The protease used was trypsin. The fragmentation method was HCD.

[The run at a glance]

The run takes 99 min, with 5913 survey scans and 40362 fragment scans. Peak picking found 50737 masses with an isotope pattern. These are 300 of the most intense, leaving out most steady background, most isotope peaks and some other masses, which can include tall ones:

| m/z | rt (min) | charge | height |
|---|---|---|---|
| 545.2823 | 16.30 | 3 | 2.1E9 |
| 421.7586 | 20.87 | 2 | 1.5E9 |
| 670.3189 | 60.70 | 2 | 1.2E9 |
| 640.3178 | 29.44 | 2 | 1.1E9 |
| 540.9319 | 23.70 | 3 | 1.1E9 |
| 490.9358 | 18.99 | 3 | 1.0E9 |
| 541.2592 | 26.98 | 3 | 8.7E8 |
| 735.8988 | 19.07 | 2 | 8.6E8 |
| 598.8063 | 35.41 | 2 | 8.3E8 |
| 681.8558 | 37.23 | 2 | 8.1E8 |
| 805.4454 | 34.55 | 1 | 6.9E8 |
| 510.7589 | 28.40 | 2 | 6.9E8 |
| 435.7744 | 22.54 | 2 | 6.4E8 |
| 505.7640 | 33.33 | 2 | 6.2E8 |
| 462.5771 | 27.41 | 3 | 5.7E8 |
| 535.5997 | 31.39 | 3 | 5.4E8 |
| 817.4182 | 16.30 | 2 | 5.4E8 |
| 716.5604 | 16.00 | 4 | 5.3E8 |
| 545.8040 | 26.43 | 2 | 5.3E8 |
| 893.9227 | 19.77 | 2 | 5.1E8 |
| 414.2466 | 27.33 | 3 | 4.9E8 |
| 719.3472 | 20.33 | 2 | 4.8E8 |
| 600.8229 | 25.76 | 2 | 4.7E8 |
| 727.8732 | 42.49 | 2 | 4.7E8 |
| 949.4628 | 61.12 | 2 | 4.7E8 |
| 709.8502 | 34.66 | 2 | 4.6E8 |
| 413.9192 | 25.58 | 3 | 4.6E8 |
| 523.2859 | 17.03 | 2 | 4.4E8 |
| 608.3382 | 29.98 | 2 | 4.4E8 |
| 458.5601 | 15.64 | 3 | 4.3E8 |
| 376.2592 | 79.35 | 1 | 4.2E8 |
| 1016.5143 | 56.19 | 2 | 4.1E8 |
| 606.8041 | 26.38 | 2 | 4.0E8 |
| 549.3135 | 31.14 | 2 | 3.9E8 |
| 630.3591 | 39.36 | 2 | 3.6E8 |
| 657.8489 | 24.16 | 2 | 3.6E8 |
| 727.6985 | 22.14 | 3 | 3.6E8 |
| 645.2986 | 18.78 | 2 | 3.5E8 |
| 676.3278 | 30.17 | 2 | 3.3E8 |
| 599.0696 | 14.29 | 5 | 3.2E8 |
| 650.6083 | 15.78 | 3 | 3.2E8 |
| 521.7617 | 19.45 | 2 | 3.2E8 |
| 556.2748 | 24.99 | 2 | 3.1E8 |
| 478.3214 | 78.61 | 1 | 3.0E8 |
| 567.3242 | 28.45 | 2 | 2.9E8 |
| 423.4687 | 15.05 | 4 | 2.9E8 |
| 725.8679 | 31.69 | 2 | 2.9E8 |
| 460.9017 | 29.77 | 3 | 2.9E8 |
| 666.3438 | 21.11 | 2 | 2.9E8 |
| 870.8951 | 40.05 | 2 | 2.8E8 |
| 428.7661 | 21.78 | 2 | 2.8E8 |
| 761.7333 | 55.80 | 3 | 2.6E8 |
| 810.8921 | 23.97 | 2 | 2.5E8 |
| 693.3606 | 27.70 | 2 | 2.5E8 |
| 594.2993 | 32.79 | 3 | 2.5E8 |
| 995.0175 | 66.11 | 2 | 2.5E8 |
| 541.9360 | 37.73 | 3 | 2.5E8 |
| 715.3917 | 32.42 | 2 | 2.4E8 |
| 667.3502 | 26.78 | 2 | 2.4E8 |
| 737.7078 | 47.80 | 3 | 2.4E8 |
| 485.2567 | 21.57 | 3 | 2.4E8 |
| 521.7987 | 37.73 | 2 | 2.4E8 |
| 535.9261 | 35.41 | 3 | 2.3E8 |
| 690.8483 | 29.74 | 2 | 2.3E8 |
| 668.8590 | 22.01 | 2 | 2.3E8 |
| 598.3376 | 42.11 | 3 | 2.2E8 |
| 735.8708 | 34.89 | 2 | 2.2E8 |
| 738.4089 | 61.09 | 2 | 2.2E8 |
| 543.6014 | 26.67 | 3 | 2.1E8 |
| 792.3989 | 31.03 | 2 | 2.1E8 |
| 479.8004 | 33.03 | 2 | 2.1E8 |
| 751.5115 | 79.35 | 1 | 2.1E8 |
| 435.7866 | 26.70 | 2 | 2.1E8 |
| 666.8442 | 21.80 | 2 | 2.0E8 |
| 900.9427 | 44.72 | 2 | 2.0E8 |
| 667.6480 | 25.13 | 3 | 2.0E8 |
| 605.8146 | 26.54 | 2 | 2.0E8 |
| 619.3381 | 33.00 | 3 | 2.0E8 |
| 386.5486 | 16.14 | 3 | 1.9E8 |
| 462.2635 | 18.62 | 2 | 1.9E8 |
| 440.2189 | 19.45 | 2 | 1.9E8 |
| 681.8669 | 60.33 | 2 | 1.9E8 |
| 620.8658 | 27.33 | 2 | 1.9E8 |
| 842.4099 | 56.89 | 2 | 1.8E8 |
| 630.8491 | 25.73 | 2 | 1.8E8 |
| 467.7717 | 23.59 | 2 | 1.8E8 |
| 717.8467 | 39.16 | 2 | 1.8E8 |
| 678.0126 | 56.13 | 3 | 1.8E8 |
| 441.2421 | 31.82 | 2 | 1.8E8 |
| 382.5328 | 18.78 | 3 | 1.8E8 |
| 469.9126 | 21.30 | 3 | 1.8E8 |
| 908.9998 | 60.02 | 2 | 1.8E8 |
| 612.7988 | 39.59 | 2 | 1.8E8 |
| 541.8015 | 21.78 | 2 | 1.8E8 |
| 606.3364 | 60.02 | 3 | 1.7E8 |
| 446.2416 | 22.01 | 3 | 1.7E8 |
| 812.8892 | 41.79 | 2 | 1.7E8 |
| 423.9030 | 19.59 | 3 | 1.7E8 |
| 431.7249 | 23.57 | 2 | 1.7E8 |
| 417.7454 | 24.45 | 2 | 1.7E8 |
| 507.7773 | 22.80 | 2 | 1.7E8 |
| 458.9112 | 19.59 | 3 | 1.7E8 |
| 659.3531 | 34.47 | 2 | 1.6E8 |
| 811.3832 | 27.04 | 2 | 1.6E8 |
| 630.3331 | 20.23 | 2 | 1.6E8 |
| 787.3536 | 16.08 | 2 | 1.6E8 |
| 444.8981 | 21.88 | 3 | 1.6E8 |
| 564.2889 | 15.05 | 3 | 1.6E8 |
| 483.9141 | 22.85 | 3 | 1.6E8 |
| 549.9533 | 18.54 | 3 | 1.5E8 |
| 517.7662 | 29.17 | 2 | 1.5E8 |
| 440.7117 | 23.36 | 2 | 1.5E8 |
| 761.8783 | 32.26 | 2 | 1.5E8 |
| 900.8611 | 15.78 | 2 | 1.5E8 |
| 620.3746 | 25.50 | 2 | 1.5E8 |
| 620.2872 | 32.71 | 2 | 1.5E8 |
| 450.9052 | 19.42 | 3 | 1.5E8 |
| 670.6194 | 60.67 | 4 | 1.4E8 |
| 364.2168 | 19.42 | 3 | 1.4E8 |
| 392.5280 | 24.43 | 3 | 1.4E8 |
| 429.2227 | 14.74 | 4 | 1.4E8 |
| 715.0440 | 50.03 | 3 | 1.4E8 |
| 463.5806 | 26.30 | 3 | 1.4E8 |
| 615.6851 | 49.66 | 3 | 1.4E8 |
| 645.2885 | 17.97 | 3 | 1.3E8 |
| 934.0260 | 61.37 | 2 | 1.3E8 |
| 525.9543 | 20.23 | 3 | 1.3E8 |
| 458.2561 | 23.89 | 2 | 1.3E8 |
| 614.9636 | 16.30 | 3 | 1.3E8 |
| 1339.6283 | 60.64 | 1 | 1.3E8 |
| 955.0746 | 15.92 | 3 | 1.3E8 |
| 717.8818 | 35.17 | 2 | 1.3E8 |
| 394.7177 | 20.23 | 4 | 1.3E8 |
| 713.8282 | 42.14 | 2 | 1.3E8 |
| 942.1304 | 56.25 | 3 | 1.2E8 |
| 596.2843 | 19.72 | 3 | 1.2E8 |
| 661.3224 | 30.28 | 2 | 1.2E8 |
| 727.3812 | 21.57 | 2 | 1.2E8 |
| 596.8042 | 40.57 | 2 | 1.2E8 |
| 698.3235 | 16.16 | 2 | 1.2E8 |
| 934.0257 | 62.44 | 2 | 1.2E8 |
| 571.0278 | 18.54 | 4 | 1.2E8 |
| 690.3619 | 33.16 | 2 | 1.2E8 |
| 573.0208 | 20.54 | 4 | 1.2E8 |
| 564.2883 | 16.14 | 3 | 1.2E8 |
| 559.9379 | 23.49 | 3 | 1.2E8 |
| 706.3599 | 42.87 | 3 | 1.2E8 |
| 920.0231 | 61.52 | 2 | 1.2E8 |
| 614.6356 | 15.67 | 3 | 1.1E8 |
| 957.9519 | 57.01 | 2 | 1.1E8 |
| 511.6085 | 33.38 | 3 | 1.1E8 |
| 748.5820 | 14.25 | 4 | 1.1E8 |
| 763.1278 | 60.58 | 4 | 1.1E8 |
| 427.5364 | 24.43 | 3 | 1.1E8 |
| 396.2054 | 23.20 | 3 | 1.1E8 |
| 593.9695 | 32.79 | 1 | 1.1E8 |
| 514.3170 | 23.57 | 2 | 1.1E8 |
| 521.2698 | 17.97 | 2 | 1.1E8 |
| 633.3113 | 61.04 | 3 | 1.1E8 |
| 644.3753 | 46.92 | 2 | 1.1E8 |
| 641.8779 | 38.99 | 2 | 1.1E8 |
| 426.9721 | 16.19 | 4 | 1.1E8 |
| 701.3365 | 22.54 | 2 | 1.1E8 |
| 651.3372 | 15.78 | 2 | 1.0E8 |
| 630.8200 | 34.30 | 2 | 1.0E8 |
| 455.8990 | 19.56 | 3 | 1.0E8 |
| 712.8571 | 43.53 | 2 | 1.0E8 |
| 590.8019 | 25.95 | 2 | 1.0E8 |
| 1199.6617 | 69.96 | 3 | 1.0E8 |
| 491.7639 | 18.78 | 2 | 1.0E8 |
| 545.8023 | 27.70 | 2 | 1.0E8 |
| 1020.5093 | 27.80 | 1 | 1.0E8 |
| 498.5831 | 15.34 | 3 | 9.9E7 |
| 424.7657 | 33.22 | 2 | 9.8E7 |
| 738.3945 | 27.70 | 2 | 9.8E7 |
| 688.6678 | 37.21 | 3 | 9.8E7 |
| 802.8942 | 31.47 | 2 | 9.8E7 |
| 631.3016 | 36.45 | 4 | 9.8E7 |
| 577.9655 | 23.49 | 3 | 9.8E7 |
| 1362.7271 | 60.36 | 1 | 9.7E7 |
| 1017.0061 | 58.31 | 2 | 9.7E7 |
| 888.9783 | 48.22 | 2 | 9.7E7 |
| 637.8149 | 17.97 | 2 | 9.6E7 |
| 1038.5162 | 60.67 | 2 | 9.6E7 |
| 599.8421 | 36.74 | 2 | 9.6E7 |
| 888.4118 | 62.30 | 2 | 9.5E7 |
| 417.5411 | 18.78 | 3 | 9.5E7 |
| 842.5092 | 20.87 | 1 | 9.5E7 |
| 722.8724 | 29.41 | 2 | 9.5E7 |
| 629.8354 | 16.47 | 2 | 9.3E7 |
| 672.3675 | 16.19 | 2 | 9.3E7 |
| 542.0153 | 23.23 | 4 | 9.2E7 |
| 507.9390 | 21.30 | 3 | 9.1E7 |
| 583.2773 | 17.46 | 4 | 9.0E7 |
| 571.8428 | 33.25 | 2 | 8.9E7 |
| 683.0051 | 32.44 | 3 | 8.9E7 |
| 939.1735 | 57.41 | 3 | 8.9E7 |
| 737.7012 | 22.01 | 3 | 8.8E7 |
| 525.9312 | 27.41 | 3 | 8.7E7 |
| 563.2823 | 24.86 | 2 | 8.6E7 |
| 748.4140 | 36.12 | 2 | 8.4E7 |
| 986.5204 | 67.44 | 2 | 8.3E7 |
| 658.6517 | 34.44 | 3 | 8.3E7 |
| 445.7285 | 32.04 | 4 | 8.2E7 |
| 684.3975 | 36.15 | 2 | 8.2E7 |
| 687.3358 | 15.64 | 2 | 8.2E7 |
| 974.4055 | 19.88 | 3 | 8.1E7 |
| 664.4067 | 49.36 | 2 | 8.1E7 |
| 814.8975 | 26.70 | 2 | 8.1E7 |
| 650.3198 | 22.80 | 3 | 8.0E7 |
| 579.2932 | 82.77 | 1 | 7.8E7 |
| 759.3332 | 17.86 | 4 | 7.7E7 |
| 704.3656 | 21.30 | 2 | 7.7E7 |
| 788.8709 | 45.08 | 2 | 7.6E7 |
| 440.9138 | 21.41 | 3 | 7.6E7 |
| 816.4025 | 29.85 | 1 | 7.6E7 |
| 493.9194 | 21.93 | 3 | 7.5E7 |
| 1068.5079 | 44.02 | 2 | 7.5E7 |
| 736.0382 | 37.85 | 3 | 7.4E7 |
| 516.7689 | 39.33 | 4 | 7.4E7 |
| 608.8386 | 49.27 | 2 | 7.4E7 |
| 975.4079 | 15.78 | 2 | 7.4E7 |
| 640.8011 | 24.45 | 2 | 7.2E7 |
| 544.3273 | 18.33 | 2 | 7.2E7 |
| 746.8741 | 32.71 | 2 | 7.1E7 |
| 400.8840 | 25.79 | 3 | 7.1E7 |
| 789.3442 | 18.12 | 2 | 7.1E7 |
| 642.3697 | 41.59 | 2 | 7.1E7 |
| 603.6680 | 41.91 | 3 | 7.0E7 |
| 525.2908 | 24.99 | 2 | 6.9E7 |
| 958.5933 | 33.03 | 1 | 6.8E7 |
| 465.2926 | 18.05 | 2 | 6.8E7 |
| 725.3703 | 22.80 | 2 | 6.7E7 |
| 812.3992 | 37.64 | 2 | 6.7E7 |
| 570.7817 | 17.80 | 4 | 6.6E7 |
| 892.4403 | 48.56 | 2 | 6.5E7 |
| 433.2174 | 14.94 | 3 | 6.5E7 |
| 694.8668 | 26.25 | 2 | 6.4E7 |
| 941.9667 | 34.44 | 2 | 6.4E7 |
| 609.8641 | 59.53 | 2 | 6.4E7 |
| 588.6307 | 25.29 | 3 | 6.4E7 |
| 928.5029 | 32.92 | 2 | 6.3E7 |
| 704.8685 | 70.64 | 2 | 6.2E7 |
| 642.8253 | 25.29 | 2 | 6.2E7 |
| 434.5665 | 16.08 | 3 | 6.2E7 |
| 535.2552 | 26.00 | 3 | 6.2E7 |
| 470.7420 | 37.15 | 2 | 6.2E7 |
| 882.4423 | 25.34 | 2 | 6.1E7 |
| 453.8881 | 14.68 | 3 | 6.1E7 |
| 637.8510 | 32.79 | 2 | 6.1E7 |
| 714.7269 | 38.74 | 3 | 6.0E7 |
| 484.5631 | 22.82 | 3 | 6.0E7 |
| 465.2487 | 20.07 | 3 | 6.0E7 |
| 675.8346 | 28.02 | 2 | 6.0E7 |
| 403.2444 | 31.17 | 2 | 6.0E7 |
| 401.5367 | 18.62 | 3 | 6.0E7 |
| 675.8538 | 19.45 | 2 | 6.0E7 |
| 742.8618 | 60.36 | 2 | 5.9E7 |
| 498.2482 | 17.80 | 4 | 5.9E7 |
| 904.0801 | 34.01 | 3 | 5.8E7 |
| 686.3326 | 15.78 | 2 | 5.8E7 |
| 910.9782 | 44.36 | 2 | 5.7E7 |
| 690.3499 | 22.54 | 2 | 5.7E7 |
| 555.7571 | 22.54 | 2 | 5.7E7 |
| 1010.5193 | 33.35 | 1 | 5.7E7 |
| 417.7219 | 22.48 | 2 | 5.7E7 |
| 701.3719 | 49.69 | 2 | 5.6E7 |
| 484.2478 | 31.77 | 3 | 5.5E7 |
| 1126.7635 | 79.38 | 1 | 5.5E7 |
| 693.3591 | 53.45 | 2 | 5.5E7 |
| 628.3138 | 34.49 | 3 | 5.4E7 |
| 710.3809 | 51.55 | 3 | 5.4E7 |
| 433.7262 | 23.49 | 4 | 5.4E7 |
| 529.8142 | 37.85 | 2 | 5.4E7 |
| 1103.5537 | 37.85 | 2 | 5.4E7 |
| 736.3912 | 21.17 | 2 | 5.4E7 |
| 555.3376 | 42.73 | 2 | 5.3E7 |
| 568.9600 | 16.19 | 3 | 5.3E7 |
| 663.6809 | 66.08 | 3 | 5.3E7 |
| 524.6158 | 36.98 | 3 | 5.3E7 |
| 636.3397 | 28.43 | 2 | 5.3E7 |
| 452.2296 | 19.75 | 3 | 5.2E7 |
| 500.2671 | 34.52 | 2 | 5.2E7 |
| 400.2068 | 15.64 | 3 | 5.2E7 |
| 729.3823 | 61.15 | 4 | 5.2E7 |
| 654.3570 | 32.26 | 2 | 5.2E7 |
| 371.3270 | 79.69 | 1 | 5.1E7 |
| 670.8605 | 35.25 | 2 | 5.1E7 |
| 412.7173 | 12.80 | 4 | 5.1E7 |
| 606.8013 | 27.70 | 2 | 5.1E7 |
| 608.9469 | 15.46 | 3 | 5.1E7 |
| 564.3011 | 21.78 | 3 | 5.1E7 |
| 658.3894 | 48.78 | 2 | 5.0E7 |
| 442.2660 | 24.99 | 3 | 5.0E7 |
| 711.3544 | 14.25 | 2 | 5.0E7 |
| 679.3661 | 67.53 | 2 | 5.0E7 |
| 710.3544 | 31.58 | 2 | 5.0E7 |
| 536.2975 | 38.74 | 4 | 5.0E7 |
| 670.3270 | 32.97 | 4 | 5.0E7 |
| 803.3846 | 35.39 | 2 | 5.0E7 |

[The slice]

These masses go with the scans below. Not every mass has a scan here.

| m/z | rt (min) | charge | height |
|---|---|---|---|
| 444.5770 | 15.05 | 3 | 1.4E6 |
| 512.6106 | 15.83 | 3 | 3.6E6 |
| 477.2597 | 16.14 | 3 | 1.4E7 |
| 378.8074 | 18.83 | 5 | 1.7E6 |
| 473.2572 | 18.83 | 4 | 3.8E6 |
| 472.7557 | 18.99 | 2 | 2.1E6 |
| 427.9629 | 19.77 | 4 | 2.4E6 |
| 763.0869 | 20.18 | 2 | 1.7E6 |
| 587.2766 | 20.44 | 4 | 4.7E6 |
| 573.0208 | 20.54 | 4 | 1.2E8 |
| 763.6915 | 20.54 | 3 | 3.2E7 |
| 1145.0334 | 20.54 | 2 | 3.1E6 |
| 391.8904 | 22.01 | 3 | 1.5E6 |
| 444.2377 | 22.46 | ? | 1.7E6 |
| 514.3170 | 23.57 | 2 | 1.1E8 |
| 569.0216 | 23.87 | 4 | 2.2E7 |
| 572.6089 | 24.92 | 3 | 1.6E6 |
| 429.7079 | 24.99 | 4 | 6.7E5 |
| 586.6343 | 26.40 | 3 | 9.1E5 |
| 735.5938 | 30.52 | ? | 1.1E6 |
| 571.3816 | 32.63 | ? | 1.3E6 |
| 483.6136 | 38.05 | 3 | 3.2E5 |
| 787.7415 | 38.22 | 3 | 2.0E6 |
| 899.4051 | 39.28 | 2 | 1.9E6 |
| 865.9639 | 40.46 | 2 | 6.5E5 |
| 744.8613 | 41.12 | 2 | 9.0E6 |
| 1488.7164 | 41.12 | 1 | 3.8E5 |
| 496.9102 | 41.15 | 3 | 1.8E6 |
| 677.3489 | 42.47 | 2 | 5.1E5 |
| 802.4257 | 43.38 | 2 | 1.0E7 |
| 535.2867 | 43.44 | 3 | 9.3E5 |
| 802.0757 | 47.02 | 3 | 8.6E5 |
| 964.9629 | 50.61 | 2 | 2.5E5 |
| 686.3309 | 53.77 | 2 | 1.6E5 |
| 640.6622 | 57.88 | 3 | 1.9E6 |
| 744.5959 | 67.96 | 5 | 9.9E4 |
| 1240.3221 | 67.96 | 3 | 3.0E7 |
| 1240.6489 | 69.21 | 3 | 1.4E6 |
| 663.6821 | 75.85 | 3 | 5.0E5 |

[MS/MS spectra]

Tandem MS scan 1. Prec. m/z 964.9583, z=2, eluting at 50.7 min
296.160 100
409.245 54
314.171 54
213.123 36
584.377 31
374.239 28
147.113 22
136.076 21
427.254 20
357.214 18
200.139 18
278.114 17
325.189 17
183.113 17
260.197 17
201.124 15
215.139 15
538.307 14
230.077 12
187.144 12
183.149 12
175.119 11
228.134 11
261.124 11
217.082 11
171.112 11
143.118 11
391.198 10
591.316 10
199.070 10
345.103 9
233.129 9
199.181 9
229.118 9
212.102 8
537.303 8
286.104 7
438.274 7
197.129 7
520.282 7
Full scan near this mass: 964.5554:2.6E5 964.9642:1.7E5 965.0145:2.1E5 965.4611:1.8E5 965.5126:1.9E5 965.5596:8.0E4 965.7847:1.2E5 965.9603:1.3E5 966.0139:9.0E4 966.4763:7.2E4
Peak assignments: no assignments
Proposed peptides: none found

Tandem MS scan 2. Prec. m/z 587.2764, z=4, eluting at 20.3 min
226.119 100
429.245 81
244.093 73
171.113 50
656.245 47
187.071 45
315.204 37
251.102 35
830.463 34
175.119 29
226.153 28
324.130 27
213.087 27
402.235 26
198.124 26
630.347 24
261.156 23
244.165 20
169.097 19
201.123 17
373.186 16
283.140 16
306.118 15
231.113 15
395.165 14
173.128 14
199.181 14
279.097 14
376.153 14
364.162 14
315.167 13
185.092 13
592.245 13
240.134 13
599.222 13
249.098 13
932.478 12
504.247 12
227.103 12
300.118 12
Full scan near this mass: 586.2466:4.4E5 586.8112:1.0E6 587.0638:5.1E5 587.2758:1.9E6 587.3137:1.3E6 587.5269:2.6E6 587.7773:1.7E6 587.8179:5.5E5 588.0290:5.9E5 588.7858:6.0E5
Peak assignments: y(2) (261.156); y(4) (429.245); y(8) (932.478); b(1) (187.071); b(2) (324.130); b(3) (395.165); b(5) (656.245); y(3)-NH3 (315.167); b(2)-H2O (306.118); b(5)-CH4SO (592.245); PAN internal (283.140); SPD internal (300.118); PQF internal (373.186); PDY internal (376.153); PDYK internal (504.247)
Proposed peptides:
#1 [+57.0215]-EHAM[+15.9949]NPTPQFTSPDYKPANK (less likely)
#2 EH[+57.0215]AM[+15.9949]NPTPQFTSPDYKPANK (less likely)
The peaks do not settle the modification site.

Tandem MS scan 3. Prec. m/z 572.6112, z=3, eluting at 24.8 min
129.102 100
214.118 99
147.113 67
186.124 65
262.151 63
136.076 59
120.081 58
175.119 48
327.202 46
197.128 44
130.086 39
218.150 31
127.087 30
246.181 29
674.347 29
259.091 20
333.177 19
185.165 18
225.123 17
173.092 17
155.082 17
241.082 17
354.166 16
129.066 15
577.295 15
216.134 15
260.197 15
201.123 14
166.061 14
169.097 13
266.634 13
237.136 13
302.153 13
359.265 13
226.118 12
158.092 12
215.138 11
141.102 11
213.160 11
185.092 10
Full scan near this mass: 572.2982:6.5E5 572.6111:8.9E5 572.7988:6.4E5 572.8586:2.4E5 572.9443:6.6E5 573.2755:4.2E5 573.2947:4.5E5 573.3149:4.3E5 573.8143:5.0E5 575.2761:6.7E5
Peak assignments: y(1) (175.119); y(2) (262.151); y(5) (577.295); y(6) (674.347); b(2) (237.136); b(5) 2+ (266.634); b(6) 2+ (302.153); y(1)-NH3 (158.092); Imm-F (120.081); Imm-Y (136.076)
Proposed peptides:
#1 VHGTHAFEYPSLDSR (almost certain)

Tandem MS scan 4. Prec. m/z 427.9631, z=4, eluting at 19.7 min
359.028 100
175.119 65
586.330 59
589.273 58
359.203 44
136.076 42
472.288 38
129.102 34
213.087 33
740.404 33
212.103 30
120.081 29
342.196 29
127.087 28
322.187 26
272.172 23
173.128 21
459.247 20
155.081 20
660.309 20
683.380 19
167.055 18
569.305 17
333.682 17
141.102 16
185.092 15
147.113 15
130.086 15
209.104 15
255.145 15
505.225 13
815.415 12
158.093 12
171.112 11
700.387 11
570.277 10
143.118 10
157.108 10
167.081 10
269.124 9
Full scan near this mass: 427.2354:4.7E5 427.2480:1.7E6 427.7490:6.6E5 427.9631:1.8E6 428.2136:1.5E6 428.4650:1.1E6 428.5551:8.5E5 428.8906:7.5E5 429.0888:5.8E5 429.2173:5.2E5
Peak assignments: y(1) (175.119); y(2) (322.187); y(3) (459.247); y(5) (700.387); y(6) (815.415); b(5) (589.273); b(6) (660.309); b(9) 2+ (505.225); y(1)-H2O (157.108); y(1)-NH3 (158.093); y(4)-NH3 (570.277); Imm-F (120.081); Imm-Y (136.076)
Proposed peptides:
#1 RPGYDAHPDLQHFR (almost certain)

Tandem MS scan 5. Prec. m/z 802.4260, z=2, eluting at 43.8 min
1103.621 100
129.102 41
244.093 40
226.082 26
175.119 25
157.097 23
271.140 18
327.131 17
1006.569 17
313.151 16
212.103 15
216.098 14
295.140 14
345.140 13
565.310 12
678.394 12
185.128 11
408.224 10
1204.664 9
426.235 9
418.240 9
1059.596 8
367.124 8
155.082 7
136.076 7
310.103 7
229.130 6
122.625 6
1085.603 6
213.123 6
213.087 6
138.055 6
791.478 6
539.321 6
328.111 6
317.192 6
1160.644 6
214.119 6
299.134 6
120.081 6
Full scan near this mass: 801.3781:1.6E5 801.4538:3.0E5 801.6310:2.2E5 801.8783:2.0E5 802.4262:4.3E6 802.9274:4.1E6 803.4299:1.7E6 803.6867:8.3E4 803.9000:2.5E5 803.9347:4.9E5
Peak assignments: y(1) (175.119); y(3) (317.192); y(4) (418.240); y(5) (565.310); y(6) (678.394); y(7) (791.478); y(10) (1006.569); y(11) (1103.621); y(12) (1204.664); b(2) (157.097); b(3) (271.140); y(2)-NH3 (229.130); y(11)-H2O (1085.603); a(2) (129.102); PG internal (155.082); PGG internal (212.103); VN internal (214.119); GGT internal (216.098); NE-H2O internal (226.082); NE internal (244.093); TPGG internal (313.151); NET-H2O internal (327.131); NET internal (345.140); PGGTI internal (426.235); PGGTIL internal (539.321); Imm-F (120.081)
Proposed peptides:
#1 GVNETPGGTILFTAAR (almost certain)

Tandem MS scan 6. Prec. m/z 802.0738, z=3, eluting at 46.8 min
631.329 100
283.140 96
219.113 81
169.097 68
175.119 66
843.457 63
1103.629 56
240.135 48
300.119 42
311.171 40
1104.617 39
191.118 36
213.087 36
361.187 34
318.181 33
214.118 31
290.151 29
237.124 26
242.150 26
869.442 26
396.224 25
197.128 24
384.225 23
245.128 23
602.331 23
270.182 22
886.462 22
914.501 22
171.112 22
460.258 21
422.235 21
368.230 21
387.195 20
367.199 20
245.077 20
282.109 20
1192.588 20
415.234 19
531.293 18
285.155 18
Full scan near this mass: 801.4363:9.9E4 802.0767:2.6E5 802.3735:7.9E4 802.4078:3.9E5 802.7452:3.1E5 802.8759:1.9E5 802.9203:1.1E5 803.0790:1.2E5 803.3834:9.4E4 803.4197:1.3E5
Peak assignments: no assignments
Proposed peptides: not identified

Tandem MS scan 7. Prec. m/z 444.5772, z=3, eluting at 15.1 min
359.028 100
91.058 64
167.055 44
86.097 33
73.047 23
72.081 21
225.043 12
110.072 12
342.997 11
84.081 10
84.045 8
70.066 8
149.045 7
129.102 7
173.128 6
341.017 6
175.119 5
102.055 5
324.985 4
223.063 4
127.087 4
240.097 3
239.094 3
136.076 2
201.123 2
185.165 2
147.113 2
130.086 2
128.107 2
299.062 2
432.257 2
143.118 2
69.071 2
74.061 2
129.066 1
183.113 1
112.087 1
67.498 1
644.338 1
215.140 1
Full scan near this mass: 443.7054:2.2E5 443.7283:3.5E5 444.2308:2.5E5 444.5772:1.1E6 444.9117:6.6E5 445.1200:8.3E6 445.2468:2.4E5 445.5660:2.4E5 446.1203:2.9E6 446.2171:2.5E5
Peak assignments: y(1) (175.119); y(3) (432.257); y(5) (644.338); b(2) (201.123); b(2)-H2O (183.113); a(2) (173.128); Imm-P (70.066); Imm-V (72.081); Imm-T (74.061); Imm-E-H2O (84.045); Imm-K-NH3 (84.081); Imm-L/I (86.097); Imm-E (102.055); Imm-R-NH3 (112.087)
Proposed peptides:
#1 VTVISTSPDKER (highly likely)

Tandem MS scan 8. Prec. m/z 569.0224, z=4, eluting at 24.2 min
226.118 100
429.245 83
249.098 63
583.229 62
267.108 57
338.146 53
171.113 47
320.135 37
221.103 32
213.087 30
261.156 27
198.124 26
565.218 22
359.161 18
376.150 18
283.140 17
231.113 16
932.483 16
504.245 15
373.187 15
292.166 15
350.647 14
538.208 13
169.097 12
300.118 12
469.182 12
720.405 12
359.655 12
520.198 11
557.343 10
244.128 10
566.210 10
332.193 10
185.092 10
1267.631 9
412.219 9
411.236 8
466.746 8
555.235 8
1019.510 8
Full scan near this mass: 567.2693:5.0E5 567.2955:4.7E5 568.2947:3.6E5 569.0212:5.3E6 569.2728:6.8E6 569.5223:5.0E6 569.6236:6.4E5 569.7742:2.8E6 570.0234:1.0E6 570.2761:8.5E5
Peak assignments: y(2) (261.156); y(3) (332.193); y(4) (429.245); y(5) (557.343); y(6) (720.405); y(8) (932.483); y(8) 2+ (466.746); y(9) (1019.510); y(11) (1267.631); b(2) (267.108); b(3) (338.146); b(4) (469.182); b(5) (583.229); y(2)-NH3 (244.128); y(4)-H2O (411.236); y(4)-NH3 (412.219); b(2)-H2O (249.098); b(3)-H2O (320.135); b(5)-H2O (565.218); a(5) (555.235); PA internal (169.097); SP internal (185.092); PQ-CO internal (198.124); PD internal (213.087); PQ internal (226.118); PAN internal (283.140); YK internal (292.166); SPD internal (300.118); PQF internal (373.187); PDY internal (376.150); PDYK internal (504.245)
Proposed peptides:
#1 EHAMNPTPQFTSPDYKPANK (almost certain)

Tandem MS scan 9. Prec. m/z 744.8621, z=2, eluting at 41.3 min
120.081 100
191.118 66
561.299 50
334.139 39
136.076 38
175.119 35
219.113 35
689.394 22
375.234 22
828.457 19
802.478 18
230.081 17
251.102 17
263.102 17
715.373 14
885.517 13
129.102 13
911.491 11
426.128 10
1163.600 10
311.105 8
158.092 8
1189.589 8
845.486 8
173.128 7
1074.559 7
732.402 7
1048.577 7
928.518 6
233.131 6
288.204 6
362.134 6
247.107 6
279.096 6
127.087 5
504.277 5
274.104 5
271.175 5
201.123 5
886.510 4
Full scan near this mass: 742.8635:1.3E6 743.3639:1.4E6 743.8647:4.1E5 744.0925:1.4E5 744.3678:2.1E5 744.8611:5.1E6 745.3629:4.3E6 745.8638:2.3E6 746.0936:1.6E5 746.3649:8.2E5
Peak assignments: y(1) (175.119); y(2) (288.204); y(3) (375.234); y(4) (504.277); y(5) (561.299); y(6) (732.402); y(7) (845.486); b(2) (219.113); b(3) (334.139); y(1)-NH3 (158.092); y(2)-NH3 (271.175); y(6)-NH3 (715.373); y(7)-NH3 (828.457); y(8)-CH4SO (928.518); a(2) (191.118); SI-CO internal (173.128); SI internal (201.123); DY-CO internal (251.102); FD internal (263.102); GES internal (274.104); DY internal (279.096); YM[+15.9949] internal (311.105); Imm-F (120.081); Imm-Y (136.076)
Proposed peptides:
#1 AFDYM[+15.9949]LK[+43.0058]GESIR (highly likely)

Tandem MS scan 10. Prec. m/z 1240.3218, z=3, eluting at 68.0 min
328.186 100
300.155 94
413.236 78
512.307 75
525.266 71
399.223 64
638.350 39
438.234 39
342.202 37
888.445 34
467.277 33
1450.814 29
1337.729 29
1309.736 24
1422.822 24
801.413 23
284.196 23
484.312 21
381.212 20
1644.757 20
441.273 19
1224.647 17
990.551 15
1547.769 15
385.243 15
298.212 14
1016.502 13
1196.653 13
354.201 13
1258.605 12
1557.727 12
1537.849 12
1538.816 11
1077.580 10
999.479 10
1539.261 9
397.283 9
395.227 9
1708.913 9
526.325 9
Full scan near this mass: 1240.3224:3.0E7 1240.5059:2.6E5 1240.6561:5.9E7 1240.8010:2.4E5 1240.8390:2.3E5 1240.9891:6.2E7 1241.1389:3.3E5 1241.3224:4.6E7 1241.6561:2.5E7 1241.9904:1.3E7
Peak assignments: y(3) (381.212); y(4) (438.234); y(5) (525.266); y(6) (638.350); y(7) (801.413); y(8) (888.445); y(9) (1016.502); y(11) (1258.605); y(14) (1557.727); y(15) (1644.757); b(3) (328.186); b(4) (441.273); b(5) (512.307); y(9)-NH3 (999.479); y(28)-NH3 2+ (1539.261); a(5) (484.312); LAI internal (298.212); DLA internal (300.155); LDL internal (342.202); LDLA internal (413.236)
Proposed peptides:
#1 VLDLAIPVNRPGQLQSFLLSGNQNQQSYLSGFSK (highly likely)

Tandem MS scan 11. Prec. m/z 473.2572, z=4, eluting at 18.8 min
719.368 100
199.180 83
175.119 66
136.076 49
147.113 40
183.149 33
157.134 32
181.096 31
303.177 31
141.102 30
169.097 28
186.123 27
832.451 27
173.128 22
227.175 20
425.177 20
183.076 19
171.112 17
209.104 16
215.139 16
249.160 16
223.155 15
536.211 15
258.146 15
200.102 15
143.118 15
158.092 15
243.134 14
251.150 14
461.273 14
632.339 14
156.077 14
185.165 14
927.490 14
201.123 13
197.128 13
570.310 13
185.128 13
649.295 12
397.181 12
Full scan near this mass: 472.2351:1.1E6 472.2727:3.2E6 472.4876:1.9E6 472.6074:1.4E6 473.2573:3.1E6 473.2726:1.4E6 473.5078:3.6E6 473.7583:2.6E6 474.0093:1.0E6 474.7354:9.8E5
Peak assignments: y(1) (147.113); y(3) (461.273); y(7) (927.490); b(2) (185.128); y(2)-H2O (258.146); a(2) (157.134)
Proposed peptides:
#1 LAQSEAHIIHESLK[+57.0215]EK (less likely)

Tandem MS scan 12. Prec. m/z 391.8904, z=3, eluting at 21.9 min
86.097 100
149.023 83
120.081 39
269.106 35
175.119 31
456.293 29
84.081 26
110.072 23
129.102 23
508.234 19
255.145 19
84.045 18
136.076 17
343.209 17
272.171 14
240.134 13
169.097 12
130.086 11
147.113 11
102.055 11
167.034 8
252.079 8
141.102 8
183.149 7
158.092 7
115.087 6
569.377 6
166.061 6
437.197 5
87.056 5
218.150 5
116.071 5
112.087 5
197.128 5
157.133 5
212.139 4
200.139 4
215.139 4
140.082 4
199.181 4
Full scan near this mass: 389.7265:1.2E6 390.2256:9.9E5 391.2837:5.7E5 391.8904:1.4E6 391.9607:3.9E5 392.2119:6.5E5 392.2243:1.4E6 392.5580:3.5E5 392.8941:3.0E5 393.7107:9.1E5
Peak assignments: y(1) (175.119); y(2) (272.171); y(3) (343.209); y(4) (456.293); y(5) (569.377); b(2) (269.106); b(4) (437.197); b(5) (508.234); y(1)-NH3 (158.092); y(2)-NH3 (255.145); PA-CO internal (141.102); PA internal (169.097); PAA internal (240.134); Imm-L/I (86.097); Imm-H (110.072); Imm-R-NH3 (112.087)
Proposed peptides:
#1 MHPAAPLLAPR (almost certain)

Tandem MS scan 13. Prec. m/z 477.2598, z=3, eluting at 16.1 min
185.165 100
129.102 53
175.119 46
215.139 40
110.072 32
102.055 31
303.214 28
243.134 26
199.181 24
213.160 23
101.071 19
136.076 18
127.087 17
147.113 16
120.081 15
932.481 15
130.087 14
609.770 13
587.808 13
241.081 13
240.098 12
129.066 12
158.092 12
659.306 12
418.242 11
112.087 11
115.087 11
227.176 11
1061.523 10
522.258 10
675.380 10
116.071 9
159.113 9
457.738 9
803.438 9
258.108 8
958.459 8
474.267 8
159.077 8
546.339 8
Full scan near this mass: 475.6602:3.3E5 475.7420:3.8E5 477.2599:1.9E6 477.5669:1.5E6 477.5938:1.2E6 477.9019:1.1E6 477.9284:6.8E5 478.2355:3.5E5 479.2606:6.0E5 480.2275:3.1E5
Peak assignments: no assignments
Proposed peptides: unidentified

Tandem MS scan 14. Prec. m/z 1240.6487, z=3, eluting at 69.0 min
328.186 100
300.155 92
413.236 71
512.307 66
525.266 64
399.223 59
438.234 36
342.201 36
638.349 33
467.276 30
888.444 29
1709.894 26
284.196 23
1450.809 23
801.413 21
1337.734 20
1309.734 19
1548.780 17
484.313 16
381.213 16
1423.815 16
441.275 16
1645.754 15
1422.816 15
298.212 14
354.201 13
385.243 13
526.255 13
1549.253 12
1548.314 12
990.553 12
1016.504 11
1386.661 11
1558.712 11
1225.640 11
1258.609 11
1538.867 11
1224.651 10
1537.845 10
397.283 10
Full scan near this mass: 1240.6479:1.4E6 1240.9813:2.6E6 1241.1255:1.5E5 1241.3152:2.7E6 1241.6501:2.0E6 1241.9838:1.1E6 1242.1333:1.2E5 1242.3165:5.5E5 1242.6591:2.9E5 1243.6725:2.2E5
Compared with scan 10, this peptide measures about 0.98 Da heavier. Shared peaks include that scan's y(3), y(4), y(5), y(6), y(7), y(8), y(9) and y(11). Shifted by that mass: scan 10's y(14) to 1558.712, y(15) to 1645.754.
Peak assignments: y(3) (381.213); y(4) (438.234); y(5) (525.266); y(6) (638.349); y(7) (801.413); y(8) (888.444); y(9) (1016.504); y(11) (1258.609); y(12) (1386.661); y(14) (1558.712); y(15) (1645.754); b(3) (328.186); b(4) (441.275); b(5) (512.307); a(5) (484.313); LAI internal (298.212); DLA internal (300.155); LDL internal (342.201); LDLA internal (413.236)
Proposed peptides:
#1 VLDLAIPVNRPGQLQSFLLSGN[+0.9840]QNQQSYLSGFSK (more likely than not)
#2 VLDLAIPVNRPGQLQSFLLSGNQ[+0.9840]NQQSYLSGFSK (less likely)
The peaks do not settle the modification site.

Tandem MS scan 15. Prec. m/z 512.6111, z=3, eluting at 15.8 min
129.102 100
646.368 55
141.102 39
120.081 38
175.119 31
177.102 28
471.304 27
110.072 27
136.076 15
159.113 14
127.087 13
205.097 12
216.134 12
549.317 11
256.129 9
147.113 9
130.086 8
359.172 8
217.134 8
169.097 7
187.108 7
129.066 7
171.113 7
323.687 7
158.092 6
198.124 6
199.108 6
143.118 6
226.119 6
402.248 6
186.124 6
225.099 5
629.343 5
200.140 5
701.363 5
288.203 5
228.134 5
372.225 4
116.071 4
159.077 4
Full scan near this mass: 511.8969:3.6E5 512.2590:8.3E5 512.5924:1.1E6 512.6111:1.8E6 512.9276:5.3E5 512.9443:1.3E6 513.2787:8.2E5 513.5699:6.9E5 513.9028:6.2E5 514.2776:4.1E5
Peak assignments: y(1) (175.119); y(2) (288.203); y(3) (402.248); y(4) (549.317); y(5) (646.368); y(5) 2+ (323.687); b(2) (216.134); y(1)-NH3 (158.092); y(5)-NH3 (629.343); b(2)-H2O (198.124); b(2)-NH3 (199.108); PFN internal (359.172); Imm-F (120.081)
Proposed peptides:
#1 KSVSSESK[+57.0215]PFNLR (about even)
#2 KSVSSE[+57.0215]SKPFNLR (less likely)
#3 K[+57.0215]SVSSESKPFNLR (less likely)
#4 [+57.0215]-KSVSSESKPFNLR (less likely)
The peaks do not settle the modification site.

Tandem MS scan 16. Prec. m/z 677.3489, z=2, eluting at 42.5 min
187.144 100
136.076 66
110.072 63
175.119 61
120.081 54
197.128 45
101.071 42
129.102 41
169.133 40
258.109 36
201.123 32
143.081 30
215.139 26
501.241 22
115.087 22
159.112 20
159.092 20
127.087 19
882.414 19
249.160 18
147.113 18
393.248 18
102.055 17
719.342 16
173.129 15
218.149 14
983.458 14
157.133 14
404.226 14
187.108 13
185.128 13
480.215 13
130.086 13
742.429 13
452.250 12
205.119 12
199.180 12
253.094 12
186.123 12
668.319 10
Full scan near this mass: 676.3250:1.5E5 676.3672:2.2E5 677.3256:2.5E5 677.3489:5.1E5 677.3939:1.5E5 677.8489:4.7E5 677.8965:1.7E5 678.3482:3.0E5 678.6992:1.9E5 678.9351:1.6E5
Peak assignments: y(1) (147.113); y(2) (218.149); y(4) (452.250); y(6) (668.319); b(2) (215.139); y(1)-H2O (129.102); y(1)-NH3 (130.086); y(2)-NH3 (201.123); b(2)-H2O (197.128); a(2) (187.144); Imm-Q (101.071); Imm-E (102.055); Imm-F (120.081)
Proposed peptides:
#1 TLQETLTDSFAK (highly likely)

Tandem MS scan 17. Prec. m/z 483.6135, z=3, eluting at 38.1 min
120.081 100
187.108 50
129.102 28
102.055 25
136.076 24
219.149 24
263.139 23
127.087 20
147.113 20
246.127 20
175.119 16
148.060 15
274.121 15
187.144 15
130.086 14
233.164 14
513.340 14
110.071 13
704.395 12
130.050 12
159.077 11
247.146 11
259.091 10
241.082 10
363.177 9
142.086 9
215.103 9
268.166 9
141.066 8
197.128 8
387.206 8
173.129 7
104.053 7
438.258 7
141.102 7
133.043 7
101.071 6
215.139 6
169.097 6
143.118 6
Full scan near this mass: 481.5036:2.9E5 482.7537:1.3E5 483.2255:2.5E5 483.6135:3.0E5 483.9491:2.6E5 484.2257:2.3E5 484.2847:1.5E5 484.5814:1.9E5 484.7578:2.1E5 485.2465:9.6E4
Peak assignments: y(1) (147.113); y(5) (513.340); y(9) 2+ (438.258); b(2) (215.103); y(1)-H2O (129.102); y(1)-NH3 (130.086); a(2) (187.108); PVA internal (268.166); PAGH internal (363.177); Imm-H (110.071); Imm-F (120.081)
Proposed peptides:
#1 DVFVIPAGHPVAVK (more likely than not)

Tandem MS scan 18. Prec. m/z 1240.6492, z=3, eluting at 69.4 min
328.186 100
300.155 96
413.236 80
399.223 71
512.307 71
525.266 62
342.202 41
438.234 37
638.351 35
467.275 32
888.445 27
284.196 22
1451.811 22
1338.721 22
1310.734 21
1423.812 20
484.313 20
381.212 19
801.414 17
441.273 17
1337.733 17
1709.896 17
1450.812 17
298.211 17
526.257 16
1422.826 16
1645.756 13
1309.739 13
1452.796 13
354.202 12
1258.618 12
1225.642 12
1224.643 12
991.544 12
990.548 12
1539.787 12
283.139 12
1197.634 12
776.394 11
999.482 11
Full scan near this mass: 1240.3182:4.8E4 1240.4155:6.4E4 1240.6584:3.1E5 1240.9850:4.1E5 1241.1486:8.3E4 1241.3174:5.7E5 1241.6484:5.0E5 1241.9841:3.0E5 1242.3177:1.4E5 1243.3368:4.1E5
Peak assignments: y(3) (381.212); y(4) (438.234); y(5) (525.266); y(6) (638.351); y(7) (801.414); y(8) (888.445); y(15) (1645.756); b(3) (328.186); b(4) (441.273); b(5) (512.307); y(9)-NH3 (999.482); a(5) (484.313); PGQ internal (283.139); LAI internal (298.211); DLA internal (300.155); LDL internal (342.202); LDLA internal (413.236); PVNR internal (467.275)
Proposed peptides:
#1 VLDLAIPVNRPGQLQSFLLSGN[+0.9840]QNQQSYLSGFSK (about even)
#2 VLDLAIPVNRPGQLQSFLLSGNQ[+0.9840]NQQSYLSGFSK (less likely)
#3 VLDLAIPVNRPGQLQSFLLSGNQN[+0.9840]QQSYLSGFSK (less likely)
The peaks do not settle the modification site.

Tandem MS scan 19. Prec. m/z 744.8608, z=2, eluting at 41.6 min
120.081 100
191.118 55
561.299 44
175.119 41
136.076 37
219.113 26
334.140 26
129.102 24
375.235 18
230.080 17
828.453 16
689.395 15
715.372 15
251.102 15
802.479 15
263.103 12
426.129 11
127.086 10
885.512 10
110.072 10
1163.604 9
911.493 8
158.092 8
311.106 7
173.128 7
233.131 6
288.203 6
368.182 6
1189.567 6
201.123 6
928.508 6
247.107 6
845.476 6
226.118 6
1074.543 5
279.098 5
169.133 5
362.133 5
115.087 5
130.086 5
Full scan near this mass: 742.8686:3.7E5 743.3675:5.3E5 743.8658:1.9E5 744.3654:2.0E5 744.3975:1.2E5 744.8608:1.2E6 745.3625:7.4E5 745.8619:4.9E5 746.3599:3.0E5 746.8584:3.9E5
Peak assignments: y(1) (175.119); y(2) (288.203); y(3) (375.235); y(5) (561.299); y(7) (845.476); b(2) (219.113); b(3) (334.140); y(1)-NH3 (158.092); y(6)-NH3 (715.372); y(7)-NH3 (828.453); a(2) (191.118); SI-CO internal (173.128); SI internal (201.123); DY-CO internal (251.102); FD internal (263.103); DY internal (279.098); YM[+15.9949] internal (311.106); Imm-F (120.081); Imm-Y (136.076)
Proposed peptides:
#1 AFDYM[+15.9949]LK[+43.0058]GESIR (about even)

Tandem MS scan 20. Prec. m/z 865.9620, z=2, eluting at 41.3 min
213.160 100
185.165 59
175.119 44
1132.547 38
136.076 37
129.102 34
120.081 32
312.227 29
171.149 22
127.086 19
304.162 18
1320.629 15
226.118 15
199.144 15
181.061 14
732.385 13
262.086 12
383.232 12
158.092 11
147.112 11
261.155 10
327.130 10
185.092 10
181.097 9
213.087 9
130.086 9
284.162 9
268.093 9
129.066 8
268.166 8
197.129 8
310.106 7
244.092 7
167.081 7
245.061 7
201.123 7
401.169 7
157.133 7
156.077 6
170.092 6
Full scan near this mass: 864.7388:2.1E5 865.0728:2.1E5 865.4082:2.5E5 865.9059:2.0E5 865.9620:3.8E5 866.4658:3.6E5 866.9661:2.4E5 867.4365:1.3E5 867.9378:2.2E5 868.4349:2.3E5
Peak assignments: y(1) (175.119); y(2) (304.162); y(6) (732.385); y(10) (1132.547); y(12) (1320.629); b(2) (213.160); b(3) (312.227); y(1)-NH3 (158.092); a(2) (185.165); PS-H2O internal (167.081); VV-CO internal (171.149); PS internal (185.092); VV internal (199.144); LS internal (201.123); PSSE internal (401.169)
Proposed peptides:
#1 LVVVSTPSSELSVEER (highly likely)

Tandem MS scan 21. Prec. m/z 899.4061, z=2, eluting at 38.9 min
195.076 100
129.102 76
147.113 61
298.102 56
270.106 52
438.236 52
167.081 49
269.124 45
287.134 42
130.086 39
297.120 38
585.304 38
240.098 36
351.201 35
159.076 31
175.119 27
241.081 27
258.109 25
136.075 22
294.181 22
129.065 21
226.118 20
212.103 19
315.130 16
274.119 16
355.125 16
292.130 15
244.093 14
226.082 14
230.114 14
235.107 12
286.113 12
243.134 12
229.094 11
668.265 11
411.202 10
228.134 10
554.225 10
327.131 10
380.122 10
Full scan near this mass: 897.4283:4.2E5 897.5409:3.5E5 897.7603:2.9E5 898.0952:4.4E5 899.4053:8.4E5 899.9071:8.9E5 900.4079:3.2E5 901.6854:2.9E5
Peak assignments: no assignments
Proposed peptides: unassigned

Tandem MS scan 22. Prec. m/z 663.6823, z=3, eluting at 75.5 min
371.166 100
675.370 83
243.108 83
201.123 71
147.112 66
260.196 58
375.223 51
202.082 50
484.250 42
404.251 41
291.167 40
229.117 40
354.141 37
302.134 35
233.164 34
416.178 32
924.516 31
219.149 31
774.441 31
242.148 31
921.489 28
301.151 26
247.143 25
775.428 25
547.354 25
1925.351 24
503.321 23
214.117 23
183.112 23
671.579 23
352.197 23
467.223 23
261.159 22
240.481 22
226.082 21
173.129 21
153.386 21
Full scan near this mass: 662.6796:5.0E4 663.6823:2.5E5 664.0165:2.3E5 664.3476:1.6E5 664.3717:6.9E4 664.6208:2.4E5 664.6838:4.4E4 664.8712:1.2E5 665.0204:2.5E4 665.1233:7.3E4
Peak assignments: y(1) (147.112); y(2) (260.196); y(3) (375.223); y(6) (675.370); b(2) (243.108); b(3) (371.166); b(4) (484.250); b(2)-NH3 (226.082); b(3)-NH3 (354.141); b(4)-NH3 (467.223); DL-CO internal (201.123); NS internal (202.082); VN internal (214.117); FV-CO internal (219.149); DL internal (229.117); IF-CO internal (233.164); QL internal (242.148); FV internal (247.143); IF internal (261.159); VNS internal (301.151); SVD internal (302.134); NSVD internal (416.178)
Proposed peptides:
#1 NQQLQDLDIFVNSVDIK (about even)
#2 NQQLQDLDLFVNSVDLK (about even)
These differ only by I and L, which have the same mass.

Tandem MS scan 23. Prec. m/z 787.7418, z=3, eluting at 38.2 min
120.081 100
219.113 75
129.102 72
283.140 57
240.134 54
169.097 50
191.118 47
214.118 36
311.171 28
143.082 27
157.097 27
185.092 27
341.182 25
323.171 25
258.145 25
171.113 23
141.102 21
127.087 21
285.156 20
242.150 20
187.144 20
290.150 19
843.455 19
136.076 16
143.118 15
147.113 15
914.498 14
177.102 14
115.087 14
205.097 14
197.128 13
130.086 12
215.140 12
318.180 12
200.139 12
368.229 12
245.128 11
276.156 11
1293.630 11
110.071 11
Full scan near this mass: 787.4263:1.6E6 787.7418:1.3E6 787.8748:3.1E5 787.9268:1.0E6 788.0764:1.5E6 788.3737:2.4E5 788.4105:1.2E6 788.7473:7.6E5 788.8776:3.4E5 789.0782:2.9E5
Peak assignments: y(1) (147.113); y(2) (276.156); y(8) (843.455); y(9) (914.498); y(12) (1293.630); b(2) (219.113); b(3) (318.180); y(1)-H2O (129.102); y(1)-NH3 (130.086); y(2)-H2O (258.145); a(2) (191.118); AAA internal (214.118); AAP internal (240.134); AVA internal (242.150); PAN internal (283.140); AAAA internal (285.156); AAAP internal (311.171); Imm-F (120.081); Imm-Y (136.076)
Proposed peptides:
#1 FAVAAAAAPANITYDAPAAAKEEK (highly likely)

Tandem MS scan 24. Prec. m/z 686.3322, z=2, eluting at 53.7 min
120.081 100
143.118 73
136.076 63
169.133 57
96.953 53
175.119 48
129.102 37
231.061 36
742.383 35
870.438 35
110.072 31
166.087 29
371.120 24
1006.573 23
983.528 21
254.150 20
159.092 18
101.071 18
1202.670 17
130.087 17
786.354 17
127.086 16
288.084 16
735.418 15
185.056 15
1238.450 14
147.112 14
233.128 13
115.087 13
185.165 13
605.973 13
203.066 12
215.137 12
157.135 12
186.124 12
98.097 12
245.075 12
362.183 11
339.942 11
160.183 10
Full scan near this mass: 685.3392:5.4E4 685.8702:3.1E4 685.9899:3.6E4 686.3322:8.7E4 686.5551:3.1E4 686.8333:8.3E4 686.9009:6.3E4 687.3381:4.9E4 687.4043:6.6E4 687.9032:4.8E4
Peak assignments: y(1) (175.119); y(6) (742.383); y(7) (870.438); y(8) (983.528); b(2) (231.061); b(3) (288.084); y(3)-NH3 (362.183); b(4)-H2O (371.120); a(2) (203.066); Imm-Q (101.071); Imm-F (120.081); Imm-Y (136.076)
Proposed peptides:
#1 DDGTLQSYIGFR (almost certain)

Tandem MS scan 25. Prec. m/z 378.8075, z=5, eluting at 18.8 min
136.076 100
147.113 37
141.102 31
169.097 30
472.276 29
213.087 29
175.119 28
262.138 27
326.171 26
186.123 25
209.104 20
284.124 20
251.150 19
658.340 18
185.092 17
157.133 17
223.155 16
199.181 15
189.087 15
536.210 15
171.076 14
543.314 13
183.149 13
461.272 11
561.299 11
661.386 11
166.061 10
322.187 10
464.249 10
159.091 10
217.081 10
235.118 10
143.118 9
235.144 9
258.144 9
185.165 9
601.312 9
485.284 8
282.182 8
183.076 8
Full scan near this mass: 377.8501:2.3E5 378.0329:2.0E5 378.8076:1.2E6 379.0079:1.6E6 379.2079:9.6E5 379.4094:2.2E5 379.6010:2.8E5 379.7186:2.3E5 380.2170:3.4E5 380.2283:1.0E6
Peak assignments: y(1) (147.113); y(3) (461.272); y(5) (661.386); y(7) 2+ (464.249); y(2)-H2O (258.144); y(5)-H2O 2+ (322.187); a(2) (157.133)
Proposed peptides:
#1 LAQSEAHIIHESLK[+57.0215]EK (about even)

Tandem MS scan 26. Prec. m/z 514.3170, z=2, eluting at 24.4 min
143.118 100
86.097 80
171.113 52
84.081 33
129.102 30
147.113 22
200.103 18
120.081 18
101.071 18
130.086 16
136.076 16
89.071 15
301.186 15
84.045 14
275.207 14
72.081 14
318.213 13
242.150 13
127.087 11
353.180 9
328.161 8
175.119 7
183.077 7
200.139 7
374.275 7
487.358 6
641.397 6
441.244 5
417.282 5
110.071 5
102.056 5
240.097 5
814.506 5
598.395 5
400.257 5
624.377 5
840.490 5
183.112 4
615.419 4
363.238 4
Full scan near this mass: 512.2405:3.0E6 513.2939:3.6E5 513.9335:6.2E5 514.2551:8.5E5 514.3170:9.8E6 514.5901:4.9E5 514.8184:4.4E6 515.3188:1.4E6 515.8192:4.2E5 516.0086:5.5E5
Peak assignments: no assignments
Proposed peptides: unidentified

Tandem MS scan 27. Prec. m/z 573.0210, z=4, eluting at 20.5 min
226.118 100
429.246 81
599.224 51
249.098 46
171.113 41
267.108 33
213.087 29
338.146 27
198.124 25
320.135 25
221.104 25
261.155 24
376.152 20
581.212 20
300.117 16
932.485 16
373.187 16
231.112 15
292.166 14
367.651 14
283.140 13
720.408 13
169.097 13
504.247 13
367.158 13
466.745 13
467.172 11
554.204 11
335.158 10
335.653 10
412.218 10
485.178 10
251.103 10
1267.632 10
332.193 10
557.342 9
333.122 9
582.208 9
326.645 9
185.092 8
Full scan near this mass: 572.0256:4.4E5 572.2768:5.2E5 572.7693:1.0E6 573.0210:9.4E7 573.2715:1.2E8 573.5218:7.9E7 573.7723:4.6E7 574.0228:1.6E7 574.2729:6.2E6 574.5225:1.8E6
Against scan 8, the neutral mass is about 15.99 Da heavier. Shared peaks include scan 8's y(2), y(3), y(4), y(5), y(6), y(8), y(8) 2+ and y(11). Moved by the same mass: that scan's b(4) to 485.178, b(5) to 599.224.
Peak assignments: y(2) (261.155); y(3) (332.193); y(4) (429.246); y(5) (557.342); y(6) (720.408); y(8) (932.485); y(8) 2+ (466.745); y(11) (1267.632); b(2) (267.108); b(3) (338.146); b(4) (485.178); b(5) (599.224); b(5) 2+ (300.117); y(4)-NH3 (412.218); b(2)-H2O (249.098); b(3)-H2O (320.135); b(4)-H2O (467.172); b(5)-H2O (581.212); PA internal (169.097); SP internal (185.092); PQ-CO internal (198.124); PD internal (213.087); PQ internal (226.118); PAN internal (283.140); YK internal (292.166); AM[+15.9949]N internal (333.122); PQF internal (373.187); PDY internal (376.152); PDYK internal (504.247)
Proposed peptides:
#1 EHAM[+15.9949]NPTPQFTSPDYKPANK (almost certain)

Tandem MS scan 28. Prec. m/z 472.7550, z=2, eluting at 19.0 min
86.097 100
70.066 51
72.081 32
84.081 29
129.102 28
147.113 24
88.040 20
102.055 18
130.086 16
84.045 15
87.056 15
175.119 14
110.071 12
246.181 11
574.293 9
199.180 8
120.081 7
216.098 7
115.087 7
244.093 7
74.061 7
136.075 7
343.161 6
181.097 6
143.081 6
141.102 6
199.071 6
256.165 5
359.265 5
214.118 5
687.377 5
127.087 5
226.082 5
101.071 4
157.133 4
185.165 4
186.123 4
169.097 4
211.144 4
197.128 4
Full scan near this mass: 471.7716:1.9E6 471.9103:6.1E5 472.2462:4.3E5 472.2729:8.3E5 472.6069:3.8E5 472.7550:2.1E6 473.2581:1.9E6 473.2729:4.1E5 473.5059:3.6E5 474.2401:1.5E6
Peak assignments: y(1) (147.113); y(2) (246.181); y(3) (359.265); b(2) (244.093); y(1)-H2O (129.102); y(1)-NH3 (130.086); b(2)-H2O (226.082); a(1) (87.056); a(2) (216.098); NV-CO internal (186.123); NV internal (214.118); ENV internal (343.161); Imm-V (72.081); Imm-E-H2O (84.045); Imm-K-NH3 (84.081); Imm-L/I (86.097); Imm-E (102.055)
Proposed peptides:
#1 NEENVIVK (almost certain)

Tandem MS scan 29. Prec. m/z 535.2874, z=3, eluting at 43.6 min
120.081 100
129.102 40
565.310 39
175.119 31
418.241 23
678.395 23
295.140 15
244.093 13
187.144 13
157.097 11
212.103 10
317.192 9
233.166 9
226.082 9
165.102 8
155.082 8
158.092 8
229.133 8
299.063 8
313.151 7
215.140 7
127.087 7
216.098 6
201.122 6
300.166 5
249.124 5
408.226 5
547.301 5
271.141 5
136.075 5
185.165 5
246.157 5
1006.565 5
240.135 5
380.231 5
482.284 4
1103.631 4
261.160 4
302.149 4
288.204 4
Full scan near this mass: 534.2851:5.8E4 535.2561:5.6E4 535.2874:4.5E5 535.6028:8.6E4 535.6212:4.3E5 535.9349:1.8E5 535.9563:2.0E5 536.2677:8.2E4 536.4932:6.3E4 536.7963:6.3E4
The same neutral mass as scan 5, in a different charge state and at about the same time. Recurring here: that scan's b(3), y(1), y(3), y(4), y(5), y(6), y(10) and y(11).
Peak assignments: y(1) (175.119); y(2) (246.157); y(3) (317.192); y(4) (418.241); y(5) (565.310); y(6) (678.395); y(10) (1006.565); y(11) (1103.631); b(2) (157.097); b(3) (271.141); y(1)-NH3 (158.092); y(2)-NH3 (229.133); y(3)-NH3 (300.166); y(5)-H2O (547.301); a(2) (129.102); PG-CO internal (127.087); PG internal (155.082); TI-CO internal (187.144); PGG internal (212.103); TI internal (215.140); GGT internal (216.098); NE-H2O internal (226.082); LF-CO internal (233.166); NE internal (244.093); FT internal (249.124); LF internal (261.160); TPGG internal (313.151); Imm-F (120.081)
Proposed peptides:
#1 GVNETPGGTILFTAAR (almost certain)

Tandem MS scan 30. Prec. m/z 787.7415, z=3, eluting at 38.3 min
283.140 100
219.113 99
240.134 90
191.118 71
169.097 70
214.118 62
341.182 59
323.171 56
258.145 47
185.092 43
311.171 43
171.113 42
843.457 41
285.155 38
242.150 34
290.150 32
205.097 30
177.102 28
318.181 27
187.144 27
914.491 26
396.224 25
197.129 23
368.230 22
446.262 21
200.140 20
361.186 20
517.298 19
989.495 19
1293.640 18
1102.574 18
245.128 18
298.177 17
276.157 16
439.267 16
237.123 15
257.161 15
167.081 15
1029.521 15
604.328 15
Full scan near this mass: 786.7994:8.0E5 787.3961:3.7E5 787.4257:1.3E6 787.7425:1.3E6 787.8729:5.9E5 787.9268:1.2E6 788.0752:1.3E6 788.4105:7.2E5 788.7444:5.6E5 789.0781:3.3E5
The same precursor as scan 23 and at about the same time. Shared peaks include that scan's b(2), b(3), y(2), y(8), y(9) and y(12).
Peak assignments: y(2) (276.157); y(5) (604.328); y(8) (843.457); y(9) (914.491); y(10) (1029.521); y(12) (1293.640); b(2) (219.113); b(3) (318.181); y(2)-H2O (258.145); a(2) (191.118); AAA internal (214.118); AAP internal (240.134); AVA internal (242.150); PAN internal (283.140); AAAA internal (285.155); AAAP internal (311.171); PANI internal (396.224); PAAAK internal (439.267)
Proposed peptides:
#1 FAVAAAAAPANITYDAPAAAKEEK (highly likely)

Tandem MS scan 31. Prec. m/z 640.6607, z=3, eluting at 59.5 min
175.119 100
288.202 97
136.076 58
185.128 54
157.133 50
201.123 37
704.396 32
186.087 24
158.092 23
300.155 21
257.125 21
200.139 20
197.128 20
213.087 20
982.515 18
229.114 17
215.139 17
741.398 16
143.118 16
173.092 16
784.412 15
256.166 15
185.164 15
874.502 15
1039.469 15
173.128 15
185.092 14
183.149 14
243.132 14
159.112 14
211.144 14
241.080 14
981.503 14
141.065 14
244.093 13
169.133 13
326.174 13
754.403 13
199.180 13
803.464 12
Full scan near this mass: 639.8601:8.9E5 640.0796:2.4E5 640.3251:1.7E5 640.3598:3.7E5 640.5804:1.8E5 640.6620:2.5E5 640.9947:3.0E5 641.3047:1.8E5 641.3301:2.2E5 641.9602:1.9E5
Peak assignments: y(1) (175.119); y(2) (288.202); y(6) (704.396); y(7) (803.464); y(8) (874.502); y(1)-NH3 (158.092); Imm-Y (136.076)
Proposed peptides:
#1 YNDQDTPVIAVSLTDIR (more likely than not)

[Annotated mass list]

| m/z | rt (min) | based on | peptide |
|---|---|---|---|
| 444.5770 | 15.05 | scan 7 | VTVISTSPDKER |
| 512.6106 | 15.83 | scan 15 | KSVSSESK[+57.0215]PFNLR (only a guess) |
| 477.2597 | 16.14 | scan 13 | unknown |
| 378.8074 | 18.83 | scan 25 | LAQSEAHIIHESLK[+57.0215]EK (only a guess) |
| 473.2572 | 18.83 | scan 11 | LAQSEAHIIHESLK[+57.0215]EK (only a guess) |
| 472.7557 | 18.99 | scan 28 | NEENVIVK |
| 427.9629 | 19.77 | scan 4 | RPGYDAHPDLQHFR |
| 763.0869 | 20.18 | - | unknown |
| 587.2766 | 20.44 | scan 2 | [+57.0215]-EHAM[+15.9949]NPTPQFTSPDYKPANK (only a guess) |
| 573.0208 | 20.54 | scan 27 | EHAM[+15.9949]NPTPQFTSPDYKPANK |
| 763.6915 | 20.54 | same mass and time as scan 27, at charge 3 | EHAM[+15.9949]NPTPQFTSPDYKPANK |
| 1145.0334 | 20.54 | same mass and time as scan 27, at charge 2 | EHAM[+15.9949]NPTPQFTSPDYKPANK |
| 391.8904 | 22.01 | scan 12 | MHPAAPLLAPR |
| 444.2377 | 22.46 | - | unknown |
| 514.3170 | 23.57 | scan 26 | unknown |
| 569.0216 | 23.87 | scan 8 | EHAMNPTPQFTSPDYKPANK |
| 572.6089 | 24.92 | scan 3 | VHGTHAFEYPSLDSR |
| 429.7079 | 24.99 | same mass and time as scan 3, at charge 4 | VHGTHAFEYPSLDSR |
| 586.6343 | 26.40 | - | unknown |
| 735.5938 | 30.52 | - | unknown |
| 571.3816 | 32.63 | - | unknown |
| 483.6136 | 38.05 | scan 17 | DVFVIPAGHPVAVK (uncertain) |
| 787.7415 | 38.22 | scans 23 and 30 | FAVAAAAAPANITYDAPAAAKEEK |
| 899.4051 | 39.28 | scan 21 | unknown |
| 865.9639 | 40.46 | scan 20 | LVVVSTPSSELSVEER |
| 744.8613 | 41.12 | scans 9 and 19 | AFDYM[+15.9949]LK[+43.0058]GESIR |
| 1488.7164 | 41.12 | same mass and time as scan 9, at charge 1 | AFDYM[+15.9949]LK[+43.0058]GESIR |
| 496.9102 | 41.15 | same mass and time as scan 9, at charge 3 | AFDYM[+15.9949]LK[+43.0058]GESIR |
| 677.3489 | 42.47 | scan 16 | TLQETLTDSFAK |
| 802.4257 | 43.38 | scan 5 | GVNETPGGTILFTAAR |
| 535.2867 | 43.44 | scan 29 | GVNETPGGTILFTAAR |
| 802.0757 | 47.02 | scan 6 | unknown |
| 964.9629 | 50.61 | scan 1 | unknown |
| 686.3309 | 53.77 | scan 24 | DDGTLQSYIGFR |
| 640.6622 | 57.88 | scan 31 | YNDQDTPVIAVSLTDIR (uncertain) |
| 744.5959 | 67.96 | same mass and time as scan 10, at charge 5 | VLDLAIPVNRPGQLQSFLLSGNQNQQSYLSGFSK |
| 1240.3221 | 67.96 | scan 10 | VLDLAIPVNRPGQLQSFLLSGNQNQQSYLSGFSK |
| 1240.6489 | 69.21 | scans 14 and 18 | VLDLAIPVNRPGQLQSFLLSGN[+0.9840]QNQQSYLSGFSK (site uncertain) |
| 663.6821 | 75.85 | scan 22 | NQQLQDLDIFVNSVDIK (I or L uncertain) |